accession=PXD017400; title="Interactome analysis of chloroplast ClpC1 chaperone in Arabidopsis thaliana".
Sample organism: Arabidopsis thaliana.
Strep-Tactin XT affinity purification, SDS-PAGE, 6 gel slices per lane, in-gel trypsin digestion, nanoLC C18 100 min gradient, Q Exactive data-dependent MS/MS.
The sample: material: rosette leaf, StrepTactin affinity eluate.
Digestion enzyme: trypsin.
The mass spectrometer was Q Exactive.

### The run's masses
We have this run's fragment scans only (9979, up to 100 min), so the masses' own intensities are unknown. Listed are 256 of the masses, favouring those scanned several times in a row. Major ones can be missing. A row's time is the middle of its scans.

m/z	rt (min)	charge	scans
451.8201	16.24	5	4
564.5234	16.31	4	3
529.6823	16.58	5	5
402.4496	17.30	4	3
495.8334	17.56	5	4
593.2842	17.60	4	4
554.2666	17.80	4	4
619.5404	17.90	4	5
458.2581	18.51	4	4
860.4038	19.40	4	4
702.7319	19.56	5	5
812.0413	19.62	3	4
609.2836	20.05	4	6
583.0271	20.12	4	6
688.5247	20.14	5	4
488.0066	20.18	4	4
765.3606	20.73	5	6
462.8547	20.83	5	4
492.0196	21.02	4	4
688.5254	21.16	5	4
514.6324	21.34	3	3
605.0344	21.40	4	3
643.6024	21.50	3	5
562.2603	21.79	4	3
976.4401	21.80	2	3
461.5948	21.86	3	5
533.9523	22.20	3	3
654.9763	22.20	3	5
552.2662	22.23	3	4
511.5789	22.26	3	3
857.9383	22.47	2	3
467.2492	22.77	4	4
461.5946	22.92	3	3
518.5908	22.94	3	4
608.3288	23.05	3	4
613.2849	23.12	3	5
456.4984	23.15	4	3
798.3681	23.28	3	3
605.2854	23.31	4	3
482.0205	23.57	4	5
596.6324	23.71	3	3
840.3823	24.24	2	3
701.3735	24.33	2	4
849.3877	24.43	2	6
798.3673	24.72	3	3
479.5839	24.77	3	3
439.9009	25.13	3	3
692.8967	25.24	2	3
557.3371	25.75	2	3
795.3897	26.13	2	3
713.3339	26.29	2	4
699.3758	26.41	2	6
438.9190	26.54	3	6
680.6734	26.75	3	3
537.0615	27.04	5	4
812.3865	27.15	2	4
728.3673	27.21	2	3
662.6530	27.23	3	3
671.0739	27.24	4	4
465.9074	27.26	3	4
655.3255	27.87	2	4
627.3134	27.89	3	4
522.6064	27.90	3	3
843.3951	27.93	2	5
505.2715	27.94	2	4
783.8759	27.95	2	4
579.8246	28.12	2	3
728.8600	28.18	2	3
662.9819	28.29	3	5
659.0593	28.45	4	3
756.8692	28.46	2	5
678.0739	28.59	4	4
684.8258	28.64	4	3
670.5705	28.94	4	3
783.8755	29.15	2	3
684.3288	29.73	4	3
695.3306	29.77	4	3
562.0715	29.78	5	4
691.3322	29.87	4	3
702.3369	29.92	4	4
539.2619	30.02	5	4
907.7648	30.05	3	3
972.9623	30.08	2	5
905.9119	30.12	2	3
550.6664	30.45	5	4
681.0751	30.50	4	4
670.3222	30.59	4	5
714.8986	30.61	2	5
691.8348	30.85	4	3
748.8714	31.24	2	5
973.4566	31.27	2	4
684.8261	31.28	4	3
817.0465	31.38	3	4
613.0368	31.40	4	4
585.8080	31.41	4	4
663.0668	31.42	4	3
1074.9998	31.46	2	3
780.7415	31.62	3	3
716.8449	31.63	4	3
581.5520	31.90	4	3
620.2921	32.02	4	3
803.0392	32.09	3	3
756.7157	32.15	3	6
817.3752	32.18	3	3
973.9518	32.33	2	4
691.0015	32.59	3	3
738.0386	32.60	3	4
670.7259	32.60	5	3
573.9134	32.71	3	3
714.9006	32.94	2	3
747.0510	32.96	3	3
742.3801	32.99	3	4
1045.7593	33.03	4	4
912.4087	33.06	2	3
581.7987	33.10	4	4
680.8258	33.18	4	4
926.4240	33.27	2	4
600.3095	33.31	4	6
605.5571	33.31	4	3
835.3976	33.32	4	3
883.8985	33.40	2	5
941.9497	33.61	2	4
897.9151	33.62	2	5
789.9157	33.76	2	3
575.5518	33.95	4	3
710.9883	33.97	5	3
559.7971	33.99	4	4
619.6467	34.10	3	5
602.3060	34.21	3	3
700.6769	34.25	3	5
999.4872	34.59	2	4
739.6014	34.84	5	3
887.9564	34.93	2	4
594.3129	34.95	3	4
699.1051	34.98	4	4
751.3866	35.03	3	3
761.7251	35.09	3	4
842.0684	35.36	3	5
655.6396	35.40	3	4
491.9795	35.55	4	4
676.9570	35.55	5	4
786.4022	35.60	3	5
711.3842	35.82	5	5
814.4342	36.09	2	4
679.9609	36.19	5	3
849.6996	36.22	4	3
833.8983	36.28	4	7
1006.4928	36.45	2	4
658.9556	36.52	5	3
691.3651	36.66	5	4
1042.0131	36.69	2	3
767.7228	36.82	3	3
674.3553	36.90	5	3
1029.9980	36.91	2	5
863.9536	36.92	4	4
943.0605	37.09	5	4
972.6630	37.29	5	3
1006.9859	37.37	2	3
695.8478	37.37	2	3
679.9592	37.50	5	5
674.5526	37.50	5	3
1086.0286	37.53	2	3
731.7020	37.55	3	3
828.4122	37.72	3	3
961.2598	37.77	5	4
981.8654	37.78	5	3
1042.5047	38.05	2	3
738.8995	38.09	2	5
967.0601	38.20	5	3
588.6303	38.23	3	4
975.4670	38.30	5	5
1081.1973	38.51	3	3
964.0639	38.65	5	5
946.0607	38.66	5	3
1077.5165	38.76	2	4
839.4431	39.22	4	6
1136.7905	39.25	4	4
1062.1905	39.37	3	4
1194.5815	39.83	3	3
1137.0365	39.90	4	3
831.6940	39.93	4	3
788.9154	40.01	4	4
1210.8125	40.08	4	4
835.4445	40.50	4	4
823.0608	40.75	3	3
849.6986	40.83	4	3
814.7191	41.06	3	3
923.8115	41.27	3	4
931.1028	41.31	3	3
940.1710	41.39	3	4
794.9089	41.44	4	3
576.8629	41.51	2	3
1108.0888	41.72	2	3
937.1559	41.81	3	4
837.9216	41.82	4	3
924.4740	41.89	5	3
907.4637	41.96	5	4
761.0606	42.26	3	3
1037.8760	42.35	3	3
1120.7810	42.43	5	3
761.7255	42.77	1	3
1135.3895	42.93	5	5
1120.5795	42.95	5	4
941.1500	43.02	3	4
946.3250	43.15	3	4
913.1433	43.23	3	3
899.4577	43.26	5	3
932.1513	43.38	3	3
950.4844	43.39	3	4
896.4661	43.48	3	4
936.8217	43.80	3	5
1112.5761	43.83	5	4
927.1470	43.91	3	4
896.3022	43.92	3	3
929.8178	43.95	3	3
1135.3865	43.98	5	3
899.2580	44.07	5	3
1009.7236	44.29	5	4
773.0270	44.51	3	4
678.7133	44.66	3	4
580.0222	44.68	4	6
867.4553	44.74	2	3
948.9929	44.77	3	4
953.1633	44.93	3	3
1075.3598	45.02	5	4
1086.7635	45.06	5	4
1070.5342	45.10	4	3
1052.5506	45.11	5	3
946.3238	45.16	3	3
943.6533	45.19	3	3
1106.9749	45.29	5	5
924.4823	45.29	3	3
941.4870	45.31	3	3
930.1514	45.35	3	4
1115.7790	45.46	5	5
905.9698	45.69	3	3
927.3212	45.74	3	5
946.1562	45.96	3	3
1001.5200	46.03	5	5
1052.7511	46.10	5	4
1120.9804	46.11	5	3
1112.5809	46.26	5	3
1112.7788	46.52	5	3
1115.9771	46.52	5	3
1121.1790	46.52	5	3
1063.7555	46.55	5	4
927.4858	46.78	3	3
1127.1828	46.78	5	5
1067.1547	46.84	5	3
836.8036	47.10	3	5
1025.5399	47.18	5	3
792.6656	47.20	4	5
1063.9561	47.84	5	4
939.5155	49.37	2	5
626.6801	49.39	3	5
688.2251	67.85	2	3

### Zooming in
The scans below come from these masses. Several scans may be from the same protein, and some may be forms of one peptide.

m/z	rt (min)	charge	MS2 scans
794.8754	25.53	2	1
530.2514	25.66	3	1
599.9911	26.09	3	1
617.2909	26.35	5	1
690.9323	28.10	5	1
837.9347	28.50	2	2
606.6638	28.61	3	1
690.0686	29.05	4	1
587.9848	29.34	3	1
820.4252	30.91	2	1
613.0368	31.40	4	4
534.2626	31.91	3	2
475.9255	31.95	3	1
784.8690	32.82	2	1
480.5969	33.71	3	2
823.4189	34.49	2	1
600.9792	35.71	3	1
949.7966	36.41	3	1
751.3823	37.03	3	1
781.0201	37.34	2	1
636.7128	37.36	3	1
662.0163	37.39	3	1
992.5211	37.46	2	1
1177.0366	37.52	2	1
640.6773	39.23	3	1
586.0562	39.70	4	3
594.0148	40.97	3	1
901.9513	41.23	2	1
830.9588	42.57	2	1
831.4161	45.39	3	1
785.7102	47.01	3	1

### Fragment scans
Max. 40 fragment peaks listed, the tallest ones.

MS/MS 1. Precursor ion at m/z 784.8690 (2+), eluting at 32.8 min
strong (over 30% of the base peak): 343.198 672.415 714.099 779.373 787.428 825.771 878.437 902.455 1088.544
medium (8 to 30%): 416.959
Hits:
1) YSETWDDGVLIDR [0.90]
Peak labels: 672.415 y6, 787.428 y7, 902.455 y8, 1088.544 y9

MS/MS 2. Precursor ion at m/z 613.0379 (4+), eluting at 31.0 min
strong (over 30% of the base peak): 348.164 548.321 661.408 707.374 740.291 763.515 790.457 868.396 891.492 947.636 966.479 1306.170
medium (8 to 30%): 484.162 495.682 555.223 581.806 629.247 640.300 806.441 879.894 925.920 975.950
Hits: no reliable match

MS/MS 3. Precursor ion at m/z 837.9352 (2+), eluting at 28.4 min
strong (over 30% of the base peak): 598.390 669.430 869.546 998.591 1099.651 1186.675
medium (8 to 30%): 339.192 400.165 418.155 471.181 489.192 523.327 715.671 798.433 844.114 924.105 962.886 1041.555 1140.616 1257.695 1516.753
Hits:
1) SASGDASTESIAPLQLK [0.90]
Peak labels: 418.155 b5, 471.181 b6-H2O, 489.192 b6, 598.390 y5, 669.430 y6, 869.546 y8, 998.591 y9, 1099.651 y10, 1186.675 y11, 1257.695 y12

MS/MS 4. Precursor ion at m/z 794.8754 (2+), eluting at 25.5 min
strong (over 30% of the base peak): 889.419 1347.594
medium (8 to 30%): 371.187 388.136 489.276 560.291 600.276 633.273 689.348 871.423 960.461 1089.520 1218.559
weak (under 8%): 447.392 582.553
Hits:
1) LQEEEAAEEAAEAAK [0.99]
Peak labels: 371.187 b3, 388.136 internal EEE, 489.276 y5, 689.348 y7, 871.423 y9-H2O, 889.419 y9, 960.461 y10, 1089.520 y11, 1218.559 y12, 1347.594 y13

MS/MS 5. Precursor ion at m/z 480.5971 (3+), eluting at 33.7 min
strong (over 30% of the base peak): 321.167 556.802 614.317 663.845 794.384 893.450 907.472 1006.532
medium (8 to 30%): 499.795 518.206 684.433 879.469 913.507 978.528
Hits:
1) LVDDRFFLIC(pam)K [0.75]
Peak labels: 556.802 y8++, 614.317 y9++, 663.845 y10++, 893.450 b7, 1006.532 b8

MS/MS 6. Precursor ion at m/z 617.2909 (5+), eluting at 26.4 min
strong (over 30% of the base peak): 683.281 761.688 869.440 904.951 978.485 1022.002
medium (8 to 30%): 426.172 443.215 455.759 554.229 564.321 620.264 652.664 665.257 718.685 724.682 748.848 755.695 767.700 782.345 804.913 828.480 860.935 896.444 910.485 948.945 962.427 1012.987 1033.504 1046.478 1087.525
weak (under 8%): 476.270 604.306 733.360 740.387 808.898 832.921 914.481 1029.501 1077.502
Hits:
1) SHNSQEVEESFAEEEFRHPTVHSIEK [0.99]
Peak labels: 426.172 b4, 455.759 y8++, 476.270 y4, 554.229 b5, 652.664 y16+++, 665.257 b6-H2O, 683.281 b6, 724.682 y18+++, 740.387 y12++, 767.700 y19+++, 782.345 b7, 804.913 y13++, 860.935 y14-NH3++, 869.440 y14++, 896.444 y15-NH3++, 904.951 y15++, 910.485 y8, 978.485 y16++, 1012.987 y17-H2O++, 1022.002 y17++, 1077.502 y18-H2O++

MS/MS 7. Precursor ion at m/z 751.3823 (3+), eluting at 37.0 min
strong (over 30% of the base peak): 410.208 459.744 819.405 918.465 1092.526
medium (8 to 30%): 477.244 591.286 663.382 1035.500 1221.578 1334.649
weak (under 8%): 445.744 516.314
Hits:
1) LGREFSEVVKMQNQNDMVK [0.60]
Peak labels: 410.208 b7++, 459.744 b8++, 819.405 b7, 918.465 b8, 1334.649 y11

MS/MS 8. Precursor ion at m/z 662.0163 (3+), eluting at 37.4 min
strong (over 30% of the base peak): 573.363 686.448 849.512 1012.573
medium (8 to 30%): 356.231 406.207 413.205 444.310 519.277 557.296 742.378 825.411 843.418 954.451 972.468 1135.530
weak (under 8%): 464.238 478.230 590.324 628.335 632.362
Hits:
1) AKELDANTEYYIELLAK [0.99]
Peak labels: 478.230 b9-NH3++, 557.296 b5, 573.363 y5, 628.335 b6, 686.448 y6, 742.378 b7, 825.411 b8-H2O, 843.418 b8, 849.512 y7, 954.451 b9-H2O, 972.468 b9, 1012.573 y8, 1135.530 b10

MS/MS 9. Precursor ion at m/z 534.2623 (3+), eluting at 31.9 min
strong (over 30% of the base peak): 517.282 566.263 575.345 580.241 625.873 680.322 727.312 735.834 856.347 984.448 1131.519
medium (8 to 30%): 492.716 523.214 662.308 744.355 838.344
Hits:
1) LQDLFKEFGC(cam)ESK [0.99]
Peak labels: 523.214 y4, 566.263 y9++, 580.241 y5, 680.322 y11++, 727.312 y6, 735.834 y12-NH3++, 744.355 y12++, 838.344 y7-H2O, 856.347 y7, 984.448 y8, 1131.519 y9

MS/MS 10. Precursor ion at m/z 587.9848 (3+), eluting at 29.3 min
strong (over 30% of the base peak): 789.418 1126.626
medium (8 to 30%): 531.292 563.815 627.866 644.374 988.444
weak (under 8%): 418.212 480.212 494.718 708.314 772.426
Hits:
1) AIC(cam)YKPGSLQLLDQR [0.99]
Peak labels: 418.212 y3, 531.292 y4, 563.815 y10++, 627.866 y11++, 644.374 y5, 772.426 y6, 789.418 y13++, 1126.626 y10

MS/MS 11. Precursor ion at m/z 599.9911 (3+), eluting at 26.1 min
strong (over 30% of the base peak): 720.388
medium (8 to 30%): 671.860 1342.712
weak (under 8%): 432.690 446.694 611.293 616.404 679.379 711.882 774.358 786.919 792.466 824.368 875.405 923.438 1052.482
Hits:
1) TTRPESIDSRHGKSVK [0.60]
Peak labels: 671.860 y12++, 711.882 y13-NH3++, 720.388 y13++, 1342.712 y12

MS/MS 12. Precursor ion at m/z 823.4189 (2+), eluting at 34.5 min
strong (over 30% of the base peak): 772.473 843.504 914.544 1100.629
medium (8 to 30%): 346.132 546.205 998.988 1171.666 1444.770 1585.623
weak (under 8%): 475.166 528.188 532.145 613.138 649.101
Hits:
1) SEEEAWAAGGSGILLR [0.90]
Peak labels: 475.166 b4, 528.188 b5-H2O, 546.205 b5, 772.473 y8, 843.504 y9, 914.544 y10, 1100.629 y11, 1171.666 y12

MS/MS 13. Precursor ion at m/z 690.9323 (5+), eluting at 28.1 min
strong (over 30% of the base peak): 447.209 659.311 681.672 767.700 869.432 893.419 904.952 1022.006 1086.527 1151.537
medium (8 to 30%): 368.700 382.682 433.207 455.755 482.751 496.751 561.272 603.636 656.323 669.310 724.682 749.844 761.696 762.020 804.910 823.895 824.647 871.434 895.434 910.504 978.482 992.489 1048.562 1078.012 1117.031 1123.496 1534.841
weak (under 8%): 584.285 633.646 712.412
Relative to scan 6, this peptide measures about 368.21 Da heavier. Shared peaks include scan 6's y8++, y13++, y14++, y15++, y16++, y17++, y18+++ and y19+++.
Hits:
1) SAPLSHNSQEVEESFAEEEFRHPTVHSIEK [0.90]
Peak labels: 455.755 y8++, 603.636 y15+++, 681.672 y17+++, 712.412 y6, 724.682 y18+++, 767.700 y19+++, 804.910 y13++, 869.432 y14++, 904.952 y15++, 910.504 y8, 978.482 y16++, 1022.006 y17++, 1078.012 y18-NH3++, 1086.527 y18++

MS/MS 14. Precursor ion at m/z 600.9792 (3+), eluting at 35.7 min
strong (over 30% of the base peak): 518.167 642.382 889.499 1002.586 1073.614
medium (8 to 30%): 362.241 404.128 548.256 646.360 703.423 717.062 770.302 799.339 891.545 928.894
Hits:
1) NC(cam)ENPLALGEDLISKK [0.90]
Peak labels: 362.241 y3, 404.128 b3, 518.167 b4, 642.382 y12++, 703.423 y6, 799.339 b7, 889.499 y8, 1002.586 y9, 1073.614 y10

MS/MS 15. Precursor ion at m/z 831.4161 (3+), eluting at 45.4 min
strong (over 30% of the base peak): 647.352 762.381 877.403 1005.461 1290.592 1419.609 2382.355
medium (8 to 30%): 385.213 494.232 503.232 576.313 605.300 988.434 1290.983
Hits:
1) AAEIYGLEILEDGIQDDASNVTR [0.90]
Peak labels: 385.213 b4, 494.232 y9-H2O++, 503.232 y9++, 576.313 y5, 605.300 b6, 647.352 y6, 762.381 y7, 877.403 y8, 988.434 y9-NH3, 1005.461 y9, 1290.592 y12, 1419.609 y13

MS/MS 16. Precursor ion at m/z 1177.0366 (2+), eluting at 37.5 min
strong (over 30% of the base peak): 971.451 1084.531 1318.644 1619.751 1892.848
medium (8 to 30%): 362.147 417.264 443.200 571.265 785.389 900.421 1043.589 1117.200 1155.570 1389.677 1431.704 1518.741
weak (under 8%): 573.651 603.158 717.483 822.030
Hits:
1) METVGSETEAYAIADTISYC(pam)K [0.70]
Peak labels: 443.200 b4-H2O, 571.265 y4, 785.389 y6, 900.421 y7, 971.451 y8, 1084.531 y9, 1155.570 y10, 1318.644 y11, 1389.677 y12, 1518.741 y13, 1619.751 y14, 1892.848 y17

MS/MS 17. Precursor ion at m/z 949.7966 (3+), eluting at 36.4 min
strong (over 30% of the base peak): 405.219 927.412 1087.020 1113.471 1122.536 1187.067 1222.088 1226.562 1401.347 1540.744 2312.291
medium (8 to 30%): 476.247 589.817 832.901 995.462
Hits:
1) YLQAQAAIDYGIADKIADSQDSSFEK [0.90]
Peak labels: 405.219 b3, 476.247 b4, 927.412 y8, 1087.020 y20++, 1113.471 y10, 1122.536 y21++, 1222.088 y23++, 1226.562 y11

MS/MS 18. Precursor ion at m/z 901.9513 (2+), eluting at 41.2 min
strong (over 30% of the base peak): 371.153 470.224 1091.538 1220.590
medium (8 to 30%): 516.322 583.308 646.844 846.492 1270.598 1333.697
Hits:
1) DPKEISWC(cam)HVKEFK [0.60]
Peak labels: 470.224 b4, 583.308 b5, 1220.590 y9, 1333.697 y10

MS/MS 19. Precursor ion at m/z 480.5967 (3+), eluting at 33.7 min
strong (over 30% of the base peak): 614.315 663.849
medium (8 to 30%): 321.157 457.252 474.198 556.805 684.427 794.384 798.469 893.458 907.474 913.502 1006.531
Hits:
1) LVDDRFFLIC(pam)K [0.75]
Peak labels: 321.157 y2, 556.805 y8++, 614.315 y9++, 663.849 y10++, 893.458 b7, 1006.531 b8

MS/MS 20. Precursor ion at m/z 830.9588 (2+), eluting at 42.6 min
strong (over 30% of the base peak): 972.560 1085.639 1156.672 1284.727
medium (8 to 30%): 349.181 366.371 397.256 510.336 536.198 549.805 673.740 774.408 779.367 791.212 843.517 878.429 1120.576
Hits:
1) YGGVGAAIEYAVLHLK [0.90]
Peak labels: 397.256 y3, 510.336 y4, 843.517 y7, 972.560 y8, 1085.639 y9, 1156.672 y10, 1284.727 y12

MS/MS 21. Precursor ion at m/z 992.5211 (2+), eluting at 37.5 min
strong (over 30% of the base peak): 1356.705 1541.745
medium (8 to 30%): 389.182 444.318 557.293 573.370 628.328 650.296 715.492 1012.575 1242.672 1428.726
The same neutral mass as scan 8, in a different charge state and at about the same time. Shared peaks include that scan's b5, b6, y5 and y8.
Hits:
1) AKELDANTEYYIELLAK [0.90]
Peak labels: 444.318 y4, 557.293 b5, 573.370 y5, 628.328 b6, 1012.575 y8, 1242.672 y10, 1356.705 y11

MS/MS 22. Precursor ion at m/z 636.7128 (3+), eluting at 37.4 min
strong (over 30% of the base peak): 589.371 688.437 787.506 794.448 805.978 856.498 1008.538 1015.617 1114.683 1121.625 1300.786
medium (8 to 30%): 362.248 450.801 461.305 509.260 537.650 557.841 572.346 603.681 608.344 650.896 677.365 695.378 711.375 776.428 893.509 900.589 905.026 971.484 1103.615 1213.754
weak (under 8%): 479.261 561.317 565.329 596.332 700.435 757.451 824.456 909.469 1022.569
Hits:
1) VPTPNVSVVDLVVQVSKK [0.99]
Peak labels: 450.801 y8++, 461.305 y4, 557.841 y10++, 572.346 y5-NH3, 589.371 y5, 608.344 b6, 650.896 y12++, 677.365 b7-H2O, 688.437 y6, 695.378 b7, 700.435 y13++, 757.451 y14++, 776.428 b8-H2O, 787.506 y7, 794.448 b8, 805.978 y15++, 856.498 y16++, 893.509 b9, 900.589 y8, 905.026 y17++, 1008.538 b10, 1015.617 y9, 1103.615 b11-H2O, 1114.683 y10, 1121.625 b11, 1213.754 y11, 1300.786 y12

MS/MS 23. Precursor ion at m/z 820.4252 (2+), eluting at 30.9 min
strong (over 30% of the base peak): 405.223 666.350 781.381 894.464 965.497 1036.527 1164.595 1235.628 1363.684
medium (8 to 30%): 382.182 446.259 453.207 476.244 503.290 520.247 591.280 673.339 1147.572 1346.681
Hits:
1) YLQAQAAIDYGIADK [0.99]
Peak labels: 382.182 y7-H2O++, 446.259 y4, 476.244 b4, 503.290 y5, 666.350 y6, 673.339 y13-H2O++, 781.381 y7, 894.464 y8, 965.497 y9, 1036.527 y10, 1147.572 y11-NH3, 1164.595 y11, 1235.628 y12, 1346.681 y13-NH3, 1363.684 y13

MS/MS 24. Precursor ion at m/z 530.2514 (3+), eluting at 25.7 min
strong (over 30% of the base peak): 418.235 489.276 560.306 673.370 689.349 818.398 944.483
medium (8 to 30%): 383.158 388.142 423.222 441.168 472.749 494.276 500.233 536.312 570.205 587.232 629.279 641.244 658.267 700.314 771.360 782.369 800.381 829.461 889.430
Same neutral mass as scan 4, in a different charge state and at about the same time. The peaks in common include scan 4's y5, y7 and y9.
Hits:
1) LQEEEAAEEAAEAAK [0.99]
Peak labels: 418.235 y4, 489.276 y5, 500.233 b4, 560.306 y6, 629.279 b5, 689.349 y7, 700.314 b6, 771.360 b7, 800.381 y8-H2O, 818.398 y8, 889.430 y9

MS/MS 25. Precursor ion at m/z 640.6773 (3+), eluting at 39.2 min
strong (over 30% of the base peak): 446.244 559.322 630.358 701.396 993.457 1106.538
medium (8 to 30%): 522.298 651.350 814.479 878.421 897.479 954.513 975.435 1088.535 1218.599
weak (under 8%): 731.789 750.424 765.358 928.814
Hits:
1) EVTGAKYEDLLAAIEAAR [0.90]
Peak labels: 559.322 y5, 630.358 y6, 701.396 y7, 814.479 y8, 878.421 b8, 975.435 b9-H2O, 993.457 b9, 1088.535 b10-H2O, 1106.538 b10

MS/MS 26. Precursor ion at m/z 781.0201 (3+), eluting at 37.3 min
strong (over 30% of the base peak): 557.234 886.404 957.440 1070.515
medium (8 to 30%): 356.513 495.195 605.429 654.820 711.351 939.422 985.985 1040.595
Hits:
1) METVGSETEAYAIADTISYC(cam)K with an M+2 precursor [0.60]
Peak labels: 557.234 y4, 886.404 y7, 939.422 y8-H2O, 957.440 y8, 1070.515 y9

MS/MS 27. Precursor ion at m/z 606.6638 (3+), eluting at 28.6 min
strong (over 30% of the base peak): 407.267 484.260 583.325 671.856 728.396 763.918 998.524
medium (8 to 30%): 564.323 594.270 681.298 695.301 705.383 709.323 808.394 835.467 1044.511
Hits:
1) YKALSEKYDDVVFLK [0.90]
Peak labels: 407.267 y3, 671.856 y11++, 728.396 y12++, 763.918 y13++, 835.467 y7, 998.524 y8

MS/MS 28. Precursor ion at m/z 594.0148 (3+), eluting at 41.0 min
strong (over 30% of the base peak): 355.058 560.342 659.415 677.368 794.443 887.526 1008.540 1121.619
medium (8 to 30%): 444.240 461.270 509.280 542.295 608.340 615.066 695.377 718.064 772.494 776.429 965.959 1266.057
Relative to scan 22, the neutral mass is about 128.09 Da lighter. Shared peaks include scan 22's b6, b7, b8, b10 and b11. Shifted by that mass: that scan's y5 to 461.270 (y4 here), y6 to 560.342 (y5 here), y7 to 659.415 (y6 here), y8 to 772.494 (y7 here), y9 to 887.526 (y8 here).
Hits:
1) VPTPNVSVVDLVVQVSK [0.95]
Peak labels: 444.240 y4-NH3, 461.270 y4, 509.280 b5, 560.342 y5, 608.340 b6, 659.415 y6, 677.368 b7-H2O, 695.377 b7, 772.494 y7, 776.429 b8-H2O, 794.443 b8, 887.526 y8, 1008.540 b10, 1121.619 b11

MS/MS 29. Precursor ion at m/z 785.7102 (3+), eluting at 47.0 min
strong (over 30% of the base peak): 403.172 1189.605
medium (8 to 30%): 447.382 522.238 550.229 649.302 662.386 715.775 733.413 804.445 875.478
Hits:
1) (pyro)-QFSGFVSDDSIGEQAAALDSSLK [0.90]
Peak labels: 522.238 a5, 550.229 b5, 649.302 b6, 733.413 y7, 804.445 y8, 875.478 y9, 1189.605 y12

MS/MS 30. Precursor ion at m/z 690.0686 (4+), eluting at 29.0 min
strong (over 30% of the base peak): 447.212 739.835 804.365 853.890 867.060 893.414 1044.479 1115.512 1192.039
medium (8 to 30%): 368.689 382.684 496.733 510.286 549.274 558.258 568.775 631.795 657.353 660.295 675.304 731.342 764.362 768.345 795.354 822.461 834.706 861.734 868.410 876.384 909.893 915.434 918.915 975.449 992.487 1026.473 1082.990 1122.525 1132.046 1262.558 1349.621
Relative to scan 13, the neutral mass is about 693.38 Da lighter. Moved by the same mass, divided by the ion's charge: that scan's y15++ to 558.258 (y9++ here), y16++ to 631.795 (y10++ here), y17++ to 675.304 (y11++ here), y18++ to 739.835 (y12++ here).
Hits:
1) SAPLSHNSQEVEESFAEEEFRHPT [0.99]
Peak labels: 510.286 y4, 558.258 y9++, 631.795 y10++, 657.353 y5, 675.304 y11++, 739.835 y12++, 795.354 y13-H2O++, 804.365 y13++, 834.706 y21+++, 853.890 y14++, 867.060 y22+++, 909.893 y15-NH3++, 915.434 y7, 1026.473 y8-H2O, 1044.479 y8, 1082.990 y18++, 1115.512 y9, 1262.558 y10, 1349.621 y11

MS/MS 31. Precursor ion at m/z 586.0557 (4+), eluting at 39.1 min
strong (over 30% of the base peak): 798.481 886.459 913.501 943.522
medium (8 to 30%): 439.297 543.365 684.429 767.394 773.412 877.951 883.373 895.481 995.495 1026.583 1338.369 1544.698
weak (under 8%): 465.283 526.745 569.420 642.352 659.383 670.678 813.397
Hits: unknown

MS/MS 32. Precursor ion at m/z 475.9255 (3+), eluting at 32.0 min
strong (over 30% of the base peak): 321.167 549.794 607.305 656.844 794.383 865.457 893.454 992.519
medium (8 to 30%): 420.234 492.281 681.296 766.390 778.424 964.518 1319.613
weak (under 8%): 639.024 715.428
Hits:
1) LVDDRFFLIC(cam)K [0.99]
Peak labels: 420.234 y3, 492.281 y7++, 549.794 y8++, 607.305 y9++, 656.844 y10++, 865.457 a7, 893.454 b7

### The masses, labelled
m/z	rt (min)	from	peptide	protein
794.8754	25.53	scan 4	LQEEEAAEEAAEAAK	RPL29
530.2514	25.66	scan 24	LQEEEAAEEAAEAAK	RPL29
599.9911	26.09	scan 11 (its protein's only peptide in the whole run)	TTRPESIDSRHGKSVK (uncertain)	G1/S-specific cyclin-E protein (A0A654F8Z2), if the peptide is right (rests on one peptide)
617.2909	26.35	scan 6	SHNSQEVEESFAEEEFRHPTVHSIEK	Flocculation protein (DUF1296) (Q0WUY5)
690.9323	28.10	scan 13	SAPLSHNSQEVEESFAEEEFRHPTVHSIEK	Flocculation protein (DUF1296) (Q0WUY5)
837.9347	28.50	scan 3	SASGDASTESIAPLQLK	Alanine-tRNA ligase, putative (DUF760) (Q9LP80)
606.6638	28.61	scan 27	YKALSEKYDDVVFLK	At3g02730
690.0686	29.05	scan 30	SAPLSHNSQEVEESFAEEEFRHPT	Flocculation protein (DUF1296) (Q0WUY5)
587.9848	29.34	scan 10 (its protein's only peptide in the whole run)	AIC(cam)YKPGSLQLLDQR	At2g05830 (rests on one peptide)
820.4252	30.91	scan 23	YLQAQAAIDYGIADK	CLPR1
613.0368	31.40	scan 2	unknown	-
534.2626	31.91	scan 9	LQDLFKEFGC(cam)ESK	RPI3
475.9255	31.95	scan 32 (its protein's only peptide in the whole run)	LVDDRFFLIC(cam)K	LCP1 (rests on one peptide)
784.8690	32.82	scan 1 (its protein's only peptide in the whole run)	YSETWDDGVLIDR	ARC3 (rests on one peptide)
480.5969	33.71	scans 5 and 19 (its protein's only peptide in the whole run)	LVDDRFFLIC(pam)K (uncertain)	LCP1, if the peptide is right (rests on one peptide)
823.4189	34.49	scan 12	SEEEAWAAGGSGILLR	HCF136
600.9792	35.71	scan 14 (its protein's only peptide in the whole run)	NC(cam)ENPLALGEDLISKK	At4g27740 (rests on one peptide)
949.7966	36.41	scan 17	YLQAQAAIDYGIADKIADSQDSSFEK	CLPR1
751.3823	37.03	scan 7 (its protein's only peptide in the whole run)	LGREFSEVVKMQNQNDMVK (uncertain)	ubiquitinyl hydrolase 1 (A0A7G2DXT3), if the peptide is right (rests on one peptide)
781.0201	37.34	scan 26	METVGSETEAYAIADTISYC(cam)K with an M+2 precursor (uncertain)	CLPR1, if the peptide is right
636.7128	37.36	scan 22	VPTPNVSVVDLVVQVSKK	GAPA1 (or a close relative)
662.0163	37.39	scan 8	AKELDANTEYYIELLAK	CLPR1
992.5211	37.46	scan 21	AKELDANTEYYIELLAK	CLPR1
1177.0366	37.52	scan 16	METVGSETEAYAIADTISYC(pam)K (uncertain)	CLPR1, if the peptide is right
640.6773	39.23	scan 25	EVTGAKYEDLLAAIEAAR	a variant or close relative of At3g02730
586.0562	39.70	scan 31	unknown	-
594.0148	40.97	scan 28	VPTPNVSVVDLVVQVSK	GAPA1 (or a close relative)
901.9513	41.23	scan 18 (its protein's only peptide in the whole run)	DPKEISWC(cam)HVKEFK (uncertain)	Uncharacterized protein (A0A654EKW0), if the peptide is right (rests on one peptide)
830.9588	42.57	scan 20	YGGVGAAIEYAVLHLK	BCA1
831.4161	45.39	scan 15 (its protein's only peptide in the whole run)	AAEIYGLEILEDGIQDDASNVTR	ADT3 (rests on one peptide)
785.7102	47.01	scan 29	(pyro)-QFSGFVSDDSIGEQAAALDSSLK	hypothetical protein (A0A178W6J0)

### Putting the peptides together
- Scans 6, 13 and 30: 3 peptides of Flocculation protein (DUF1296) (At3g07660, Q0WUY5). These scans cover residues 410-439 of its 841 residues.
- Scans 8, 17, 21 and 23: 3 peptides of ATP-dependent Clp protease proteolytic subunit-related protein 1, chloroplastic (CLPR1, Q9XJ35). These scans cover residues 302-318 and 336-361 of its 387 residues. Scans 16 and 26 may belong here too.
- Scans 22 and 28: 2 peptides of Glyceraldehyde-3-phosphate dehydrogenase GAPA1, chloroplastic (GAPA1, P25856). These scans cover residues 295-312 of its 396 residues. Each could also come from a close relative.
- Scans 25 and 27: 2 peptides of Thioredoxin F1, chloroplastic (At3g02730, Q9XFH8) or of its close relatives.